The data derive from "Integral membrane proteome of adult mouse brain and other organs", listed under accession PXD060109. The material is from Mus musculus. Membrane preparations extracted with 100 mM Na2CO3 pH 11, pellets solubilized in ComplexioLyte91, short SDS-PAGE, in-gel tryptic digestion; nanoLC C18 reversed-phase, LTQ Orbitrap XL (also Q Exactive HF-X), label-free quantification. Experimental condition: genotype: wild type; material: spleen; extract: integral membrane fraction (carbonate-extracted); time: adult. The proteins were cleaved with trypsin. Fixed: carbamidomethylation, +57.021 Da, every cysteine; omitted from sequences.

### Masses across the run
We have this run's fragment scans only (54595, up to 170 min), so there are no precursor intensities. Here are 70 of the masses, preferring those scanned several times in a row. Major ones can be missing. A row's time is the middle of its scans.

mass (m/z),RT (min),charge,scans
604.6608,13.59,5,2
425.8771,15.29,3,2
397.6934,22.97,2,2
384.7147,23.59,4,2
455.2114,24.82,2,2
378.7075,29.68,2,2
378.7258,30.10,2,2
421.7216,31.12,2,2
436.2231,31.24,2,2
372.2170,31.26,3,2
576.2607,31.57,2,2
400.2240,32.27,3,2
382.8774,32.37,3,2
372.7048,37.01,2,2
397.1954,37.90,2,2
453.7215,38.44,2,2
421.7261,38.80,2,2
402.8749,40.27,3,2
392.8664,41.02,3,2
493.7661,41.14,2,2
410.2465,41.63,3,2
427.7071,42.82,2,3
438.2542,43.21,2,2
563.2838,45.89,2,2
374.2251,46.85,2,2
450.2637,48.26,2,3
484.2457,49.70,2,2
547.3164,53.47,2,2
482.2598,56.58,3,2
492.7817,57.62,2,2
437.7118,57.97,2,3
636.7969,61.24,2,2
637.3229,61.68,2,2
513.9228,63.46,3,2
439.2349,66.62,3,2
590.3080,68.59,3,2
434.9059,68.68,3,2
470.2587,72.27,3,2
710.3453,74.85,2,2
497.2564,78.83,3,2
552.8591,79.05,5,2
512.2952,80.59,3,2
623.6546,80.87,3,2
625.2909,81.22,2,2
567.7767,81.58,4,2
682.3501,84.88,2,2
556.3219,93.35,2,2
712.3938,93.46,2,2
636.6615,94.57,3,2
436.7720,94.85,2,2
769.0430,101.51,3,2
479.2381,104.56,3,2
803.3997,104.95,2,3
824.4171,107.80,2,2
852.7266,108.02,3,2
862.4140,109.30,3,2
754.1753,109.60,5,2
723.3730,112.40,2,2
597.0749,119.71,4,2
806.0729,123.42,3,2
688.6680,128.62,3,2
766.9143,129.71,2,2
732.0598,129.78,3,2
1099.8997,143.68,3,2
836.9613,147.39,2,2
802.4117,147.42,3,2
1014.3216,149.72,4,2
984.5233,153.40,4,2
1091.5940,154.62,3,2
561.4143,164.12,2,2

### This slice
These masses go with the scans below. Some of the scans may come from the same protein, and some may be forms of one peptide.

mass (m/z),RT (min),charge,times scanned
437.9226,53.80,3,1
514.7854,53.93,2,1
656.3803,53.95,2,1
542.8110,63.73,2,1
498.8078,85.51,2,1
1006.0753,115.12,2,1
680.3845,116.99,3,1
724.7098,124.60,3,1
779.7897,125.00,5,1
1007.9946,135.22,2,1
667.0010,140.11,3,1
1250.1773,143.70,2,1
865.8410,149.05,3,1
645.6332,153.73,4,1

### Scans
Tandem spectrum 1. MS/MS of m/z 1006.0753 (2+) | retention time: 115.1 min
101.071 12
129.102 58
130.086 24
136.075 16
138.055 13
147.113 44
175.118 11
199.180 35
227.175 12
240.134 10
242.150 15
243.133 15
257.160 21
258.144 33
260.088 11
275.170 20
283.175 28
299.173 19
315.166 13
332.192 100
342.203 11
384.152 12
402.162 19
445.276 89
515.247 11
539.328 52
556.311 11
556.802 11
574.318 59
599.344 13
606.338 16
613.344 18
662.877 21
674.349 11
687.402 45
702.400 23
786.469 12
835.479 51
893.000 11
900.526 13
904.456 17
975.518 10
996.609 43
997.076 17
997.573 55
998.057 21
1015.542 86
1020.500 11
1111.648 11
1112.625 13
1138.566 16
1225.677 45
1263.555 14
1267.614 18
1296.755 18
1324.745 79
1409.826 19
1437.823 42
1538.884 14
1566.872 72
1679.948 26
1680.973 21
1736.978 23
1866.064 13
Proposed peptides:
1) IIDTSLTRDPLVIELGQK (prob. 0.99)
Source protein: Peptidyl-prolyl cis-trans isomerase FKBP11 (Fkbp11, Q9D1M7)
Peak identities:
101.071 12 imm. Q
129.102 58 y1-H2O
130.086 24 y1-NH3
136.075 16 unassigned
138.055 13 unassigned
147.113 44 y1
175.118 11 unassigned
199.180 35 a2
227.175 12 b2
240.134 10 unassigned
242.150 15 unassigned
243.133 15 internal-IE
257.160 21 y2-H2O
258.144 33 y2-NH3
260.088 11 unassigned
275.170 20 y2
283.175 28 unassigned
299.173 19 internal-LGQ
315.166 13 y3-NH3
332.192 100 y3
342.203 11 b3
384.152 12 unassigned
402.162 19 unassigned
445.276 89 y4
515.247 11 unassigned
539.328 52 unassigned
556.311 11 unassigned
556.802 11 b10^2
574.318 59 y5
599.344 13 unassigned
606.338 16 unassigned
613.344 18 b11^2
662.877 21 b12^2
674.349 11 unassigned
687.402 45 y6
702.400 23 unassigned
786.469 12 y7
835.479 51 y15^2
893.000 11 y16^2
900.526 13 unassigned
904.456 17 unassigned
975.518 10 unassigned
996.609 43 y9
997.076 17 precursor-H2O^2
997.573 55 precursor-NH3^2
998.057 21 unassigned
1015.542 86 b9
1020.500 11 unassigned
1111.648 11 unassigned
1112.625 13 unassigned
1138.566 16 unassigned
1225.677 45 b11
1263.555 14 unassigned
1267.614 18 unassigned
1296.755 18 a12
1324.745 79 b12
1409.826 19 a13
1437.823 42 b13
1538.884 14 a14
1566.872 72 b14
1679.948 26 b15
1680.973 21 unassigned
1736.978 23 b16
1866.064 13 unassigned

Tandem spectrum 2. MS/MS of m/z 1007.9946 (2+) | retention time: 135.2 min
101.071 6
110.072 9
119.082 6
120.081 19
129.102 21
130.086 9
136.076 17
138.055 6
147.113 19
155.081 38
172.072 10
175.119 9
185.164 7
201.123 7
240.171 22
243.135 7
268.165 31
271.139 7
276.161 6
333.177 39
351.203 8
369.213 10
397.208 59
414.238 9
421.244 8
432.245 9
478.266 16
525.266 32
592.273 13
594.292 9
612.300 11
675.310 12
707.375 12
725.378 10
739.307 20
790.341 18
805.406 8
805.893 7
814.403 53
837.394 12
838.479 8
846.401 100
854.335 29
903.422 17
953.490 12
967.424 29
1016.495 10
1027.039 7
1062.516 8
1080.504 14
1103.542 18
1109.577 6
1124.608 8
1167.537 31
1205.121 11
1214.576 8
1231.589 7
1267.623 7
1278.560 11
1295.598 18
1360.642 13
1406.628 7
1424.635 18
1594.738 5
Proposed peptides:
1) (-17.03)-QVIPGLEQSLLDM(+15.99)CVGEK (prob. 0.99)
Source protein: Peptidyl-prolyl cis-trans isomerase FKBP11 (Fkbp11, Q9D1M7)
Peak identities:
101.071 6 imm. Q
110.072 9 unassigned
119.082 6 unassigned
120.081 19 unassigned
129.102 21 y1-H2O
130.086 9 y1-NH3
136.076 17 unassigned
138.055 6 unassigned
147.113 19 y1
155.081 38 internal-PG
172.072 10 unassigned
175.119 9 unassigned
185.164 7 unassigned
201.123 7 internal-SL
240.171 22 unassigned
243.135 7 internal-LE
268.165 31 internal-IPG
271.139 7 unassigned
276.161 6 unassigned
333.177 39 y3
351.203 8 unassigned
369.213 10 unassigned
397.208 59 internal-PGLE
414.238 9 y4-H2O
421.244 8 b4
432.245 9 y4
478.266 16 b5
525.266 32 internal-PGLEQ
592.273 13 y5
594.292 9 unassigned
612.300 11 internal-PGLEQS
675.310 12 y6-CH4SO
707.375 12 unassigned
725.378 10 unassigned
739.307 20 y6
790.341 18 y7-CH4SO
805.406 8 unassigned
805.893 7 unassigned
814.403 53 y15-CH4SO^2
837.394 12 y15-H2O^2
838.479 8 unassigned
846.401 100 y15^2
854.335 29 y7
903.422 17 y8-CH4SO
953.490 12 unassigned
967.424 29 y8
1016.495 10 unassigned
1027.039 7 unassigned
1062.516 8 unassigned
1080.504 14 y9
1103.542 18 y10-CH4SO
1109.577 6 unassigned
1124.608 8 unassigned
1167.537 31 y10
1205.121 11 unassigned
1214.576 8 unassigned
1231.589 7 y11-CH4SO
1267.623 7 unassigned
1278.560 11 y11-NH3
1295.598 18 y11
1360.642 13 y12-CH4SO
1406.628 7 y12-H2O
1424.635 18 y12
1594.738 5 y14

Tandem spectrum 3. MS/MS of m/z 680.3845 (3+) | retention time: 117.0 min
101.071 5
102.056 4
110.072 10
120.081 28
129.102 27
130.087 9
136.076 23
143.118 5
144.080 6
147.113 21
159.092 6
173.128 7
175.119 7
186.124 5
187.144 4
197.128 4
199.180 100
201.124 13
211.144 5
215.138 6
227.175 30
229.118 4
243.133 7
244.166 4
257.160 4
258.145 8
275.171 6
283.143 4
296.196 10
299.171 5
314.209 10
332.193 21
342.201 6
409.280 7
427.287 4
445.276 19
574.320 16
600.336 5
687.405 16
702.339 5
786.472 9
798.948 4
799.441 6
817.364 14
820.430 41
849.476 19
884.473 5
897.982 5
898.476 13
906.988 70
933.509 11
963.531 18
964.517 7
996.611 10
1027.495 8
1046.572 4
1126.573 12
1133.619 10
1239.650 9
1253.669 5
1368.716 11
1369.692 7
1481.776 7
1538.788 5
Against scan 1, this peptide measures about 28.00 Da heavier. The peaks in common include that scan's y1, y2, y3, y4, y5, y6, y7 and y9. Shifted by that mass, divided by the ion's charge: scan 1's b11 to 1253.669, y15^2 to 849.476, y16^2 to 906.988.
Proposed peptides:
1) IIDTS(+27.99)LTRDPLVIELGQK (prob. 0.50)
2) IIDTSLT(+27.99)RDPLVIELGQK (prob. 0.30)
3) IIDT(+27.99)SLTRDPLVIELGQK (prob. 0.05)
The peaks do not settle the modification site.
Source protein: Peptidyl-prolyl cis-trans isomerase FKBP11 (Fkbp11, Q9D1M7)
Peak identities (first sequence):
101.071 5 imm. Q
102.056 4 imm. E
110.072 10 unassigned
120.081 28 unassigned
129.102 27 y1-H2O
130.087 9 y1-NH3
136.076 23 unassigned
143.118 5 unassigned
144.080 6 unassigned
147.113 21 y1
159.092 6 unassigned
173.128 7 unassigned
175.119 7 unassigned
186.124 5 unassigned
187.144 4 internal-LT-CO
197.128 4 internal-LT-H2O
199.180 100 a2
201.124 13 internal-ID-CO
211.144 5 internal-PL
215.138 6 internal-LT
227.175 30 b2
229.118 4 internal-ID
243.133 7 internal-IE
244.166 4 unassigned
257.160 4 y2-H2O
258.145 8 y2-NH3
275.171 6 y2
283.143 4 unassigned
296.196 10 unassigned
299.171 5 internal-LGQ
314.209 10 a3
332.193 21 y3
342.201 6 b3
409.280 7 unassigned
427.287 4 unassigned
445.276 19 y4
574.320 16 y5
600.336 5 unassigned
687.405 16 y6
702.339 5 unassigned
786.472 9 y7
798.948 4 y14^2
799.441 6 unassigned
817.364 14 unassigned
820.430 41 unassigned
849.476 19 y15^2
884.473 5 unassigned
897.982 5 y16-H2O^2
898.476 13 y16-NH3^2
906.988 70 y16^2
933.509 11 unassigned
963.531 18 y17^2
964.517 7 unassigned
996.611 10 y9
1027.495 8 unassigned
1046.572 4 unassigned
1126.573 12 unassigned
1133.619 10 unassigned
1239.650 9 unassigned
1253.669 5 b11
1368.716 11 unassigned
1369.692 7 unassigned
1481.776 7 unassigned
1538.788 5 unassigned

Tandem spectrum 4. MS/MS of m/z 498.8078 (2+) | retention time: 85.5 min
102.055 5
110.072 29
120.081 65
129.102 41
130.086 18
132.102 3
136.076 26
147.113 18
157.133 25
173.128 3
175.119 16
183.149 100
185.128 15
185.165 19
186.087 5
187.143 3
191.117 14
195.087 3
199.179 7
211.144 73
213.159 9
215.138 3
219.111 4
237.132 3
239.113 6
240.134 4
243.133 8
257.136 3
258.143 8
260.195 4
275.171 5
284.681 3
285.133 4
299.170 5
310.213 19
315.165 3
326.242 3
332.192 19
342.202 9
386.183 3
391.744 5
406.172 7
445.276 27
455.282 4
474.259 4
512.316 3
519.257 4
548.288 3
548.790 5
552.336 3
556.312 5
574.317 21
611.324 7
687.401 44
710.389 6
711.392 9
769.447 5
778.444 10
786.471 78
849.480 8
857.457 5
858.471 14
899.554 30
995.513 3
Relative to scan 1, the neutral mass is about 1014.53 Da lighter. The peaks in common include that scan's y1, y2, y3, y4, y5, y6 and y7. Moved by the same mass: that scan's b11 to 211.144 (b2 here), b12 to 310.213 (b3 here), b14 to 552.336 (b5 here).
Proposed peptides:
1) PLVIELGQK (prob. 0.99)
Source protein: Peptidyl-prolyl cis-trans isomerase FKBP11 (Fkbp11, Q9D1M7)
Peak identities:
102.055 5 imm. E
110.072 29 unassigned
120.081 65 unassigned
129.102 41 y1-H2O
130.086 18 y1-NH3
132.102 3 unassigned
136.076 26 unassigned
147.113 18 y1
157.133 25 unassigned
173.128 3 unassigned
175.119 16 unassigned
183.149 100 a2
185.128 15 unassigned
185.165 19 internal-LV-CO
186.087 5 internal-GQ
187.143 3 unassigned
191.117 14 unassigned
195.087 3 unassigned
199.179 7 unassigned
211.144 73 b2
213.159 9 internal-LV
215.138 3 internal-IE-CO
219.111 4 unassigned
237.132 3 unassigned
239.113 6 unassigned
240.134 4 unassigned
243.133 8 internal-IE
257.136 3 unassigned
258.143 8 y2-NH3
260.195 4 unassigned
275.171 5 y2
284.681 3 unassigned
285.133 4 unassigned
299.170 5 internal-LGQ
310.213 19 b3
315.165 3 y3-NH3
326.242 3 internal-LVI
332.192 19 y3
342.202 9 internal-VIE
386.183 3 unassigned
391.744 5 unassigned
406.172 7 unassigned
445.276 27 y4
455.282 4 internal-LVIE
474.259 4 unassigned
512.316 3 unassigned
519.257 4 unassigned
548.288 3 unassigned
548.790 5 unassigned
552.336 3 b5
556.312 5 y5-H2O
574.317 21 y5
611.324 7 unassigned
687.401 44 y6
710.389 6 unassigned
711.392 9 unassigned
769.447 5 y7-NH3
778.444 10 unassigned
786.471 78 y7
849.480 8 unassigned
857.457 5 unassigned
858.471 14 unassigned
899.554 30 y8
995.513 3 unassigned

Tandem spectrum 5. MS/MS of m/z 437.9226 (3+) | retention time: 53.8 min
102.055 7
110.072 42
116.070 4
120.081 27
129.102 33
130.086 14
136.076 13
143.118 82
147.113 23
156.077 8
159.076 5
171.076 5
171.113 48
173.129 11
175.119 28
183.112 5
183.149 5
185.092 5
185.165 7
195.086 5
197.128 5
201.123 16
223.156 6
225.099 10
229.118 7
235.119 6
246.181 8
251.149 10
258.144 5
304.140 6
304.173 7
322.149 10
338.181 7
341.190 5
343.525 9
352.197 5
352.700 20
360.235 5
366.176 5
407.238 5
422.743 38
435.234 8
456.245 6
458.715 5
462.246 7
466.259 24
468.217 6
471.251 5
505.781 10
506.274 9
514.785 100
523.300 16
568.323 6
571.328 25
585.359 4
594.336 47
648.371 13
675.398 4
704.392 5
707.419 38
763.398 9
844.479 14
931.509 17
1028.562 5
Proposed peptides:
1) AVIPSHLAYGKR (prob. 0.99)
Source protein: Peptidyl-prolyl cis-trans isomerase FKBP11 (Fkbp11, Q9D1M7)
Peak identities:
102.055 7 unassigned
110.072 42 imm. H
116.070 4 unassigned
120.081 27 unassigned
129.102 33 unassigned
130.086 14 unassigned
136.076 13 imm. Y
143.118 82 a2
147.113 23 unassigned
156.077 8 unassigned
159.076 5 unassigned
171.076 5 unassigned
171.113 48 b2
173.129 11 unassigned
175.119 28 y1
183.112 5 unassigned
183.149 5 unassigned
185.092 5 internal-PS
185.165 7 unassigned
195.086 5 unassigned
197.128 5 unassigned
201.123 16 unassigned
223.156 6 internal-HL-CO
225.099 10 internal-SH
229.118 7 unassigned
235.119 6 unassigned
246.181 8 unassigned
251.149 10 internal-HL
258.144 5 unassigned
304.140 6 internal-PSH-H2O
304.173 7 unassigned
322.149 10 internal-PSH
338.181 7 internal-SHL
341.190 5 unassigned
343.525 9 y9^3
352.197 5 unassigned
352.700 20 unassigned
360.235 5 y3
366.176 5 unassigned
407.238 5 unassigned
422.743 38 y7^2
435.234 8 internal-IPSH
456.245 6 unassigned
458.715 5 unassigned
462.246 7 unassigned
466.259 24 y8^2
468.217 6 unassigned
471.251 5 unassigned
505.781 10 y9-H2O^2
506.274 9 y4-NH3
514.785 100 y9^2
523.300 16 y4
568.323 6 unassigned
571.328 25 y10^2
585.359 4 unassigned
594.336 47 y5
648.371 13 unassigned
675.398 4 unassigned
704.392 5 unassigned
707.419 38 y6
763.398 9 unassigned
844.479 14 y7
931.509 17 y8
1028.562 5 y9

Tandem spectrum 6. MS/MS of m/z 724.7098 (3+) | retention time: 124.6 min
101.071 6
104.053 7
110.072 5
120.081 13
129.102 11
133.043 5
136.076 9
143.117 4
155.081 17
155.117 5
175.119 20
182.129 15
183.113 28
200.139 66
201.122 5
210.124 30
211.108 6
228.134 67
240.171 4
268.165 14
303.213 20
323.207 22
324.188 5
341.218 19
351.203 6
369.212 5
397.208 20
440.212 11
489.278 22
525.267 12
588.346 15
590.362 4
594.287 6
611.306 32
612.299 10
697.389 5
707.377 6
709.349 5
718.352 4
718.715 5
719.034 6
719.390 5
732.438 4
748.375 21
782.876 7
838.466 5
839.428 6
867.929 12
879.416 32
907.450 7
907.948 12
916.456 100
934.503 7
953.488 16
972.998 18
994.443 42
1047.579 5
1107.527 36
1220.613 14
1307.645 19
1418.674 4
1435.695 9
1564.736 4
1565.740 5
Proposed peptides:
1) QVIPGLEQSLLDMCVGEKR (prob. 0.99)
Source protein: Peptidyl-prolyl cis-trans isomerase FKBP11 (Fkbp11, Q9D1M7)
Peak identities:
101.071 6 a1
104.053 7 imm. M
110.072 5 unassigned
120.081 13 unassigned
129.102 11 unassigned
133.043 5 imm. C(cam)
136.076 9 unassigned
143.117 4 unassigned
155.081 17 internal-PG
155.117 5 unassigned
175.119 20 y1
182.129 15 unassigned
183.113 28 internal-SL-H2O
200.139 66 a2
201.122 5 internal-SL
210.124 30 b2-H2O
211.108 6 b2-NH3
228.134 67 b2
240.171 4 unassigned
268.165 14 internal-IPG
303.213 20 y2
323.207 22 b3-H2O
324.188 5 b3-NH3
341.218 19 b3
351.203 6 unassigned
369.212 5 unassigned
397.208 20 internal-PGLE
440.212 11 y7^2
489.278 22 y4
525.267 12 internal-PGLEQ
588.346 15 y5
590.362 4 b6-H2O
594.287 6 unassigned
611.306 32 y16^3
612.299 10 internal-PGLEQS
697.389 5 unassigned
707.377 6 unassigned
709.349 5 y12-H2O^2
718.352 4 y12^2
718.715 5 unassigned
719.034 6 precursor-NH3^3
719.390 5 unassigned
732.438 4 unassigned
748.375 21 y6
782.876 7 y13^2
838.466 5 unassigned
839.428 6 unassigned
867.929 12 y15^2
879.416 32 y7
907.450 7 y16-H2O^2
907.948 12 y16-NH3^2
916.456 100 y16^2
934.503 7 b9-H2O
953.488 16 unassigned
972.998 18 y17^2
994.443 42 y8
1047.579 5 b10-H2O
1107.527 36 y9
1220.613 14 y10
1307.645 19 y11
1418.674 4 y12-NH3
1435.695 9 y12
1564.736 4 y13
1565.740 5 y13 isotope

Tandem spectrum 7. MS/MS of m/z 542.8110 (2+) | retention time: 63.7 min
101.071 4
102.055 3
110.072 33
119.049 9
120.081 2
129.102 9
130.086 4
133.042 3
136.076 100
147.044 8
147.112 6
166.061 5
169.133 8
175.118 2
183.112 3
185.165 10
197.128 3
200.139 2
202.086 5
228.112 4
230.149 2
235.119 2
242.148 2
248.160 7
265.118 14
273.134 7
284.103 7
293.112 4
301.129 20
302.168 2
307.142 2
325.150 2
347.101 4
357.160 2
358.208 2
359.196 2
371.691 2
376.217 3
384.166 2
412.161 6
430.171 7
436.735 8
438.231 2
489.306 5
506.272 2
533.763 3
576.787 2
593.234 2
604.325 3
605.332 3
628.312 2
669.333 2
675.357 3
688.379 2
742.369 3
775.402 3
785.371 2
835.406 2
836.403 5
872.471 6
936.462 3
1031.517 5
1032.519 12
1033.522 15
Proposed peptides:
1) VIPSHLAYGK (prob. 0.65)
Source protein: Peptidyl-prolyl cis-trans isomerase FKBP11 (Fkbp11, Q9D1M7), if the peptide is right
Peak identities:
101.071 4 unassigned
102.055 3 unassigned
110.072 33 imm. H
119.049 9 unassigned
120.081 2 unassigned
129.102 9 y1-H2O
130.086 4 y1-NH3
133.042 3 unassigned
136.076 100 imm. Y
147.044 8 unassigned
147.112 6 y1
166.061 5 unassigned
169.133 8 unassigned
175.118 2 unassigned
183.112 3 unassigned
185.165 10 a2
197.128 3 unassigned
200.139 2 unassigned
202.086 5 unassigned
228.112 4 unassigned
230.149 2 unassigned
235.119 2 unassigned
242.148 2 unassigned
248.160 7 unassigned
265.118 14 unassigned
273.134 7 unassigned
284.103 7 unassigned
293.112 4 unassigned
301.129 20 unassigned
302.168 2 unassigned
307.142 2 unassigned
325.150 2 unassigned
347.101 4 unassigned
357.160 2 unassigned
358.208 2 unassigned
359.196 2 unassigned
371.691 2 unassigned
376.217 3 unassigned
384.166 2 unassigned
412.161 6 unassigned
430.171 7 unassigned
436.735 8 y8^2
438.231 2 y4
489.306 5 unassigned
506.272 2 internal-PSHLA
533.763 3 unassigned
576.787 2 unassigned
593.234 2 unassigned
604.325 3 unassigned
605.332 3 unassigned
628.312 2 unassigned
669.333 2 internal-PSHLAY
675.357 3 unassigned
688.379 2 y6
742.369 3 unassigned
775.402 3 y7
785.371 2 unassigned
835.406 2 unassigned
836.403 5 unassigned
872.471 6 y8
936.462 3 unassigned
1031.517 5 unassigned
1032.519 12 unassigned
1033.522 15 unassigned

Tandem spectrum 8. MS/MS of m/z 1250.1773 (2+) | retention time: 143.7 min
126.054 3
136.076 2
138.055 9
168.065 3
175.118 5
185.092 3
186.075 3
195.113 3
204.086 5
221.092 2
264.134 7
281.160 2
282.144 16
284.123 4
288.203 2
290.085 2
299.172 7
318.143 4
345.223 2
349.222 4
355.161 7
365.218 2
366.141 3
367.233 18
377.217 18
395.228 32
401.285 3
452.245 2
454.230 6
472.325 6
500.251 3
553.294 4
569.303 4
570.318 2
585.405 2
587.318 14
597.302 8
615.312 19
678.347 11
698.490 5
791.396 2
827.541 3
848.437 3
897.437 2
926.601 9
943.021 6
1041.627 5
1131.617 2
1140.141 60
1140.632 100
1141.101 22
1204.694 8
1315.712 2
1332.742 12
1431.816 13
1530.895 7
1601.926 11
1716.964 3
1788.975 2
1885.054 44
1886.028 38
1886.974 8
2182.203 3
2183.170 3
Proposed peptides:
1) GYPPSIPADAVVQYDVELIALIR (prob. 0.99)
Source protein: Peptidyl-prolyl cis-trans isomerase FKBP11 (Fkbp11, Q9D1M7)
Peak identities:
126.054 3 unassigned
136.076 2 imm. Y
138.055 9 unassigned
168.065 3 unassigned
175.118 5 y1
185.092 3 unassigned
186.075 3 unassigned
195.113 3 unassigned
204.086 5 unassigned
221.092 2 b2
264.134 7 internal-PPS-H2O
281.160 2 unassigned
282.144 16 internal-PPS
284.123 4 internal-PAD
288.203 2 y2
290.085 2 unassigned
299.172 7 unassigned
318.143 4 b3
345.223 2 unassigned
349.222 4 unassigned
355.161 7 internal-PADA
365.218 2 unassigned
366.141 3 unassigned
367.233 18 unassigned
377.217 18 unassigned
395.228 32 internal-PPSI
401.285 3 y3
452.245 2 unassigned
454.230 6 internal-PADAV
472.325 6 y4
500.251 3 unassigned
553.294 4 internal-PADAVV
569.303 4 unassigned
570.318 2 unassigned
585.405 2 y5
587.318 14 a6
597.302 8 b6-H2O
615.312 19 b6
678.347 11 unassigned
698.490 5 y6
791.396 2 unassigned
827.541 3 y7
848.437 3 unassigned
897.437 2 unassigned
926.601 9 y8
943.021 6 y17^2
1041.627 5 y9
1131.617 2 y21-NH3^2
1140.141 60 y21^2
1140.632 100 unassigned
1141.101 22 unassigned
1204.694 8 y10
1315.712 2 y11-NH3
1332.742 12 y11
1431.816 13 y12
1530.895 7 y13
1601.926 11 y14
1716.964 3 y15
1788.975 2 unassigned
1885.054 44 y17
1886.028 38 unassigned
1886.974 8 unassigned
2182.203 3 y20
2183.170 3 unassigned

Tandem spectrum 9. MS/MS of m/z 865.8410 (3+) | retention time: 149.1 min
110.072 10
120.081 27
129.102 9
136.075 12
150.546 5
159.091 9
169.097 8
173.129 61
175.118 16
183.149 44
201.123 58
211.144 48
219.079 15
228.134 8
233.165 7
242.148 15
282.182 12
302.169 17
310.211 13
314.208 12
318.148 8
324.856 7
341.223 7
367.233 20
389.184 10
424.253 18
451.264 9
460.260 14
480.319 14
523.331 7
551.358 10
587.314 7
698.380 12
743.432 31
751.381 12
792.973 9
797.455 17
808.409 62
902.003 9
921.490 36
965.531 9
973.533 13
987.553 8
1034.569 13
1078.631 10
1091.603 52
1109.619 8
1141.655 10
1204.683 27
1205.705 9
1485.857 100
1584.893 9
Proposed peptides:
1) SILPLVGIAM(+15.99)VPALLGLIGYHLYR (prob. 0.99)
Source protein: Peptidyl-prolyl cis-trans isomerase FKBP11 (Fkbp11, Q9D1M7)
Peak identities:
110.072 10 imm. H
120.081 27 unassigned
129.102 9 unassigned
136.075 12 imm. Y
150.546 5 unassigned
159.091 9 unassigned
169.097 8 internal-PA
173.129 61 a2
175.118 16 y1
183.149 44 internal-LP-CO
201.123 58 b2
211.144 48 internal-LP
219.079 15 internal-AM(+15.99)
228.134 8 unassigned
233.165 7 unassigned
242.148 15 internal-GIA
282.182 12 internal-PAL
302.169 17 unassigned
310.211 13 internal-PLV
314.208 12 b3
318.148 8 internal-AM(+15.99)V
324.856 7 unassigned
341.223 7 unassigned
367.233 20 internal-PLVG
389.184 10 internal-GIAM(+15.99)
424.253 18 unassigned
451.264 9 y3
460.260 14 unassigned
480.319 14 internal-PLVGI
523.331 7 unassigned
551.358 10 internal-PLVGIA
587.314 7 unassigned
698.380 12 unassigned
743.432 31 y13^2
751.381 12 y5
792.973 9 y14^2
797.455 17 unassigned
808.409 62 y6
902.003 9 y16^2
921.490 36 y7
965.531 9 unassigned
973.533 13 unassigned
987.553 8 unassigned
1034.569 13 y8
1078.631 10 unassigned
1091.603 52 y9
1109.619 8 unassigned
1141.655 10 y21^2
1204.683 27 y10
1205.705 9 unassigned
1485.857 100 y13
1584.893 9 unassigned

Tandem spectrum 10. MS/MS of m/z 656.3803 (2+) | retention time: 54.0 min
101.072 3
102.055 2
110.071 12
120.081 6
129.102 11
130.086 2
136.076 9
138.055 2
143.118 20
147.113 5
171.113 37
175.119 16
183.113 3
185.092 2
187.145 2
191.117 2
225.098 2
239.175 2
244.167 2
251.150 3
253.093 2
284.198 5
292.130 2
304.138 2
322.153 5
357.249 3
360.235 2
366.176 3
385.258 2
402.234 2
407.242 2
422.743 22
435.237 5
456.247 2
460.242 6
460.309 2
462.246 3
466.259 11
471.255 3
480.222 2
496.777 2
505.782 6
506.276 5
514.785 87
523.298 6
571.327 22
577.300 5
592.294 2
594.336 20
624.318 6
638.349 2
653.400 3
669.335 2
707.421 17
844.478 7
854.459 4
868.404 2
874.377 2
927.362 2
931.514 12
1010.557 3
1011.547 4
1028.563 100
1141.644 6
The same neutral mass as scan 5, at another charge and at about the same time. The peaks in common include scan 5's y6, y7, y7^2, y8, y8^2, y9, y9^2 and y10^2.
Proposed peptides:
1) AVIPSHLAYGKR (prob. 0.99)
Source protein: Peptidyl-prolyl cis-trans isomerase FKBP11 (Fkbp11, Q9D1M7)
Peak identities:
101.072 3 unassigned
102.055 2 unassigned
110.071 12 imm. H
120.081 6 unassigned
129.102 11 unassigned
130.086 2 unassigned
136.076 9 imm. Y
138.055 2 unassigned
143.118 20 a2
147.113 5 unassigned
171.113 37 b2
175.119 16 y1
183.113 3 unassigned
185.092 2 internal-PS
187.145 2 unassigned
191.117 2 unassigned
225.098 2 internal-SH
239.175 2 unassigned
244.167 2 unassigned
251.150 3 internal-HL
253.093 2 unassigned
284.198 5 b3
292.130 2 internal-AYG
304.138 2 internal-PSH-H2O
322.153 5 internal-PSH
357.249 3 unassigned
360.235 2 y3
366.176 3 unassigned
385.258 2 unassigned
402.234 2 unassigned
407.242 2 unassigned
422.743 22 y7^2
435.237 5 internal-IPSH
456.247 2 unassigned
460.242 6 unassigned
460.309 2 unassigned
462.246 3 unassigned
466.259 11 y8^2
471.255 3 unassigned
480.222 2 unassigned
496.777 2 unassigned
505.782 6 y9-H2O^2
506.276 5 y4-NH3
514.785 87 y9^2
523.298 6 y4
571.327 22 y10^2
577.300 5 unassigned
592.294 2 unassigned
594.336 20 y5
624.318 6 unassigned
638.349 2 unassigned
653.400 3 unassigned
669.335 2 internal-PSHLAY
707.421 17 y6
844.478 7 y7
854.459 4 unassigned
868.404 2 unassigned
874.377 2 unassigned
927.362 2 unassigned
931.514 12 y8
1010.557 3 y9-H2O
1011.547 4 unassigned
1028.563 100 y9
1141.644 6 y10

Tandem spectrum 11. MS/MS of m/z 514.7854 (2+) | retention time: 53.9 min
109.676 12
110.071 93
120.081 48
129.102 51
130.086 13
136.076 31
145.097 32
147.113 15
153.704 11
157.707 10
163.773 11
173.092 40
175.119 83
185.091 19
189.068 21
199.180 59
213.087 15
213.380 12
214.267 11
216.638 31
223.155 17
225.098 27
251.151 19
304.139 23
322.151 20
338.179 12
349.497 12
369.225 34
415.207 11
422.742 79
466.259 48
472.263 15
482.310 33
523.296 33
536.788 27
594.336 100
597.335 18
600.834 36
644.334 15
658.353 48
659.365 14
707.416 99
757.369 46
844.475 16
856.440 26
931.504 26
Against scan 5, the neutral mass is about 283.19 Da lighter. Recurring here: that scan's y1, y4, y5, y6, y7, y7^2, y8 and y8^2.
Proposed peptides:
1) PSHLAYGKR (prob. 0.99)
Source protein: Peptidyl-prolyl cis-trans isomerase FKBP11 (Fkbp11, Q9D1M7)
Peak identities:
109.676 12 unassigned
110.071 93 imm. H
120.081 48 unassigned
129.102 51 unassigned
130.086 13 unassigned
136.076 31 imm. Y
145.097 32 unassigned
147.113 15 unassigned
153.704 11 unassigned
157.707 10 unassigned
163.773 11 unassigned
173.092 40 unassigned
175.119 83 y1
185.091 19 b2
189.068 21 unassigned
199.180 59 unassigned
213.087 15 unassigned
213.380 12 unassigned
214.267 11 unassigned
216.638 31 unassigned
223.155 17 internal-HL-CO
225.098 27 internal-SH
251.151 19 internal-HL
304.139 23 b3-H2O
322.151 20 b3
338.179 12 internal-SHL
349.497 12 unassigned
369.225 34 unassigned
415.207 11 unassigned
422.742 79 y7^2
466.259 48 y8^2
472.263 15 unassigned
482.310 33 unassigned
523.296 33 y4
536.788 27 unassigned
594.336 100 y5
597.335 18 unassigned
600.834 36 unassigned
644.334 15 unassigned
658.353 48 unassigned
659.365 14 unassigned
707.416 99 y6
757.369 46 unassigned
844.475 16 y7
856.440 26 unassigned
931.504 26 y8

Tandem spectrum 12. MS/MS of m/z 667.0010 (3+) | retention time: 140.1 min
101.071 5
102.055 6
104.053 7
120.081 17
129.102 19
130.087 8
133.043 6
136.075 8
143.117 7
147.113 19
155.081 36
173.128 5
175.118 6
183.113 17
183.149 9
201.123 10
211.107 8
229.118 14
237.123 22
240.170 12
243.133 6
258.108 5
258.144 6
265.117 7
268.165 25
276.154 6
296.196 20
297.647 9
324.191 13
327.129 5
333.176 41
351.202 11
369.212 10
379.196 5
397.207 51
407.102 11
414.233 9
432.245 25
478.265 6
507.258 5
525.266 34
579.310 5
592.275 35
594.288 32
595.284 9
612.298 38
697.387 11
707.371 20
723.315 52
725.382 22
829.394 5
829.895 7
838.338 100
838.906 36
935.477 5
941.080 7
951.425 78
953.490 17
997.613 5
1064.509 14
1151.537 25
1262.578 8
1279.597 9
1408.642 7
Compared with scan 2, this peptide measures about 15.99 Da lighter. Shared peaks include scan 2's b5, y1, y3, y4 and y5. Moved by the same mass: that scan's y6 to 723.315, y7 to 838.338, y8 to 951.425, y9 to 1064.509, y10 to 1151.537.
Proposed peptides:
1) (-17.03)-QVIPGLEQSLLDMCVGEK (prob. 0.99)
Source protein: Peptidyl-prolyl cis-trans isomerase FKBP11 (Fkbp11, Q9D1M7)
Peak identities:
101.071 5 imm. Q
102.055 6 imm. E
104.053 7 imm. M
120.081 17 unassigned
129.102 19 y1-H2O
130.087 8 y1-NH3
133.043 6 imm. C(cam)
136.075 8 unassigned
143.117 7 unassigned
147.113 19 y1
155.081 36 internal-PG
173.128 5 internal-SL-CO
175.118 6 unassigned
183.113 17 a2
183.149 9 unassigned
201.123 10 internal-SL
211.107 8 b2
229.118 14 internal-LD
237.123 22 unassigned
240.170 12 unassigned
243.133 6 internal-LE
258.108 5 internal-EQ
258.144 6 y2-H2O
265.117 7 unassigned
268.165 25 internal-IPG
276.154 6 y2
296.196 20 a3
297.647 9 unassigned
324.191 13 b3
327.129 5 unassigned
333.176 41 y3
351.202 11 unassigned
369.212 10 unassigned
379.196 5 unassigned
397.207 51 internal-PGLE
407.102 11 internal-DMC
414.233 9 y4-H2O
432.245 25 y4
478.265 6 b5
507.258 5 unassigned
525.266 34 internal-PGLEQ
579.310 5 unassigned
592.275 35 y5
594.288 32 unassigned
595.284 9 unassigned
612.298 38 internal-PGLEQS
697.387 11 unassigned
707.371 20 unassigned
723.315 52 y6
725.382 22 unassigned
829.394 5 y15-H2O^2
829.895 7 y15-NH3^2
838.338 100 y7
838.906 36 unassigned
935.477 5 b9
941.080 7 unassigned
951.425 78 y8
953.490 17 unassigned
997.613 5 unassigned
1064.509 14 y9
1151.537 25 y10
1262.578 8 y11-NH3
1279.597 9 y11
1408.642 7 y12

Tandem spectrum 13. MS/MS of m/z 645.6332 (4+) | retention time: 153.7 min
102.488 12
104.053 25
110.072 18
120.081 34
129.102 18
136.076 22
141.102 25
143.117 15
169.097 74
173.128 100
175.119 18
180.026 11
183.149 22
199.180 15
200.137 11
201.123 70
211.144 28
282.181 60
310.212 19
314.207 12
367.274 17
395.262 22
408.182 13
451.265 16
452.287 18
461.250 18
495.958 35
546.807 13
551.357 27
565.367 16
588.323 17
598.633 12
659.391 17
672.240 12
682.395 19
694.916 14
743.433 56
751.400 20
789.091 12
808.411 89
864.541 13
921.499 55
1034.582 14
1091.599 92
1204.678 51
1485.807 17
Relative to scan 9, this peptide measures about 16.00 Da lighter. Shared peaks include that scan's y1, y3, y6, y7, y8, y9, y10 and y13^2.
Proposed peptides:
1) SILPLVGIAMVPALLGLIGYHLYR (prob. 0.99)
Source protein: Peptidyl-prolyl cis-trans isomerase FKBP11 (Fkbp11, Q9D1M7)
Peak identities:
102.488 12 unassigned
104.053 25 imm. M
110.072 18 imm. H
120.081 34 unassigned
129.102 18 unassigned
136.076 22 imm. Y
141.102 25 internal-PA-CO
143.117 15 unassigned
169.097 74 internal-PA
173.128 100 a2
175.119 18 y1
180.026 11 unassigned
183.149 22 internal-LP-CO
199.180 15 unassigned
200.137 11 unassigned
201.123 70 b2
211.144 28 internal-LP
282.181 60 internal-PAL
310.212 19 internal-PLV
314.207 12 b3
367.274 17 unassigned
395.262 22 unassigned
408.182 13 unassigned
451.265 16 y3
452.287 18 internal-PALLG
461.250 18 y7^2
495.958 35 y13^3
546.807 13 unassigned
551.357 27 internal-PLVGIA
565.367 16 internal-PALLGL
588.323 17 y4
598.633 12 unassigned
659.391 17 y11^2
672.240 12 unassigned
682.395 19 unassigned
694.916 14 y12^2
743.433 56 y13^2
751.400 20 y5
789.091 12 unassigned
808.411 89 y6
864.541 13 b9
921.499 55 y7
1034.582 14 y8
1091.599 92 y9
1204.678 51 y10
1485.807 17 unassigned

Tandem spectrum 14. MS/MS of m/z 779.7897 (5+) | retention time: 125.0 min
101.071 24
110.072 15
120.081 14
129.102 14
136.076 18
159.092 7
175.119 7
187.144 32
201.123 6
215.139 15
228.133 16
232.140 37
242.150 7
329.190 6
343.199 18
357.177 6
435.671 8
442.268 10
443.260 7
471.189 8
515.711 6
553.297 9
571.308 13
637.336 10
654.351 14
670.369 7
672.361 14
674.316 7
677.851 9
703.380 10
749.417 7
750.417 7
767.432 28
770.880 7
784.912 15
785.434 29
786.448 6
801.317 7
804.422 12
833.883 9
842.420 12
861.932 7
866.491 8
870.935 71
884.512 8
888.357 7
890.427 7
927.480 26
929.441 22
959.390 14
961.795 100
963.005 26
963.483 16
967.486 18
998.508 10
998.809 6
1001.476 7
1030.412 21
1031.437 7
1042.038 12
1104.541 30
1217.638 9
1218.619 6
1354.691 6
Proposed peptides:
1) TLQVETLVQPPESCTESAAIGDTLHIHYTGSLVDGR (prob. 0.99)
Source protein: Peptidyl-prolyl cis-trans isomerase FKBP11 (Fkbp11, Q9D1M7)
Peak identities:
101.071 24 imm. Q
110.072 15 imm. H
120.081 14 unassigned
129.102 14 unassigned
136.076 18 imm. Y
159.092 7 unassigned
175.119 7 y1
187.144 32 a2
201.123 6 internal-SL
215.139 15 b2
228.133 16 internal-QV
232.140 37 y2
242.150 7 internal-LQ
329.190 6 unassigned
343.199 18 b3
357.177 6 internal-QVE
435.671 8 unassigned
442.268 10 b4
443.260 7 unassigned
471.189 8 unassigned
515.711 6 unassigned
553.297 9 b5-H2O
571.308 13 b5
637.336 10 unassigned
654.351 14 b6-H2O
670.369 7 unassigned
672.361 14 b6
674.316 7 unassigned
677.851 9 y12^2
703.380 10 y7
749.417 7 unassigned
750.417 7 unassigned
767.432 28 b7-H2O
770.880 7 unassigned
784.912 15 y14^2
785.434 29 b7
786.448 6 unassigned
801.317 7 unassigned
804.422 12 y8
833.883 9 unassigned
842.420 12 y15^2
861.932 7 y16-H2O^2
866.491 8 b8-H2O
870.935 71 y16^2
884.512 8 b8
888.357 7 unassigned
890.427 7 unassigned
927.480 26 y17^2
929.441 22 y26^3
959.390 14 unassigned
961.795 100 y27^3
963.005 26 y18^2
963.483 16 unassigned
967.486 18 y9
998.508 10 y19^2
998.809 6 unassigned
1001.476 7 unassigned
1030.412 21 unassigned
1031.437 7 unassigned
1042.038 12 y20^2
1104.541 30 y10
1217.638 9 y11
1218.619 6 unassigned
1354.691 6 y12

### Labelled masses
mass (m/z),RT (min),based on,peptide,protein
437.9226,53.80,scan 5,AVIPSHLAYGKR,Fkbp11
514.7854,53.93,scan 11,PSHLAYGKR,Fkbp11
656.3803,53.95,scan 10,AVIPSHLAYGKR,Fkbp11
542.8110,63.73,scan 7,VIPSHLAYGK (uncertain),"Fkbp11, if the peptide is right"
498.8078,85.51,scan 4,PLVIELGQK,Fkbp11
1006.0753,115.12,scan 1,IIDTSLTRDPLVIELGQK,Fkbp11
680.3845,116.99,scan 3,IIDTS(+27.99)LTRDPLVIELGQK (site uncertain),Fkbp11
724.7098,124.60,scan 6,QVIPGLEQSLLDMCVGEKR,Fkbp11
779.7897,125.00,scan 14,TLQVETLVQPPESCTESAAIGDTLHIHYTGSLVDGR,Fkbp11
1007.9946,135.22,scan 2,(-17.03)-QVIPGLEQSLLDM(+15.99)CVGEK,Fkbp11
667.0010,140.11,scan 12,(-17.03)-QVIPGLEQSLLDMCVGEK,Fkbp11
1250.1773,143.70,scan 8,GYPPSIPADAVVQYDVELIALIR,Fkbp11
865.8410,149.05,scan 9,SILPLVGIAM(+15.99)VPALLGLIGYHLYR,Fkbp11
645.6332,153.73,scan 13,SILPLVGIAMVPALLGLIGYHLYR,Fkbp11

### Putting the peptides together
- Scans 1, 2, 3, 4, 5, 6, 8, 9, 10, 11, 12, 13 and 14: 9 peptides of Peptidyl-prolyl cis-trans isomerase FKBP11 (Fkbp11, Q9D1M7). These scans cover residues 37-109, 111-145 and 155-178 of its 201 residues. Scan 7 may belong here too.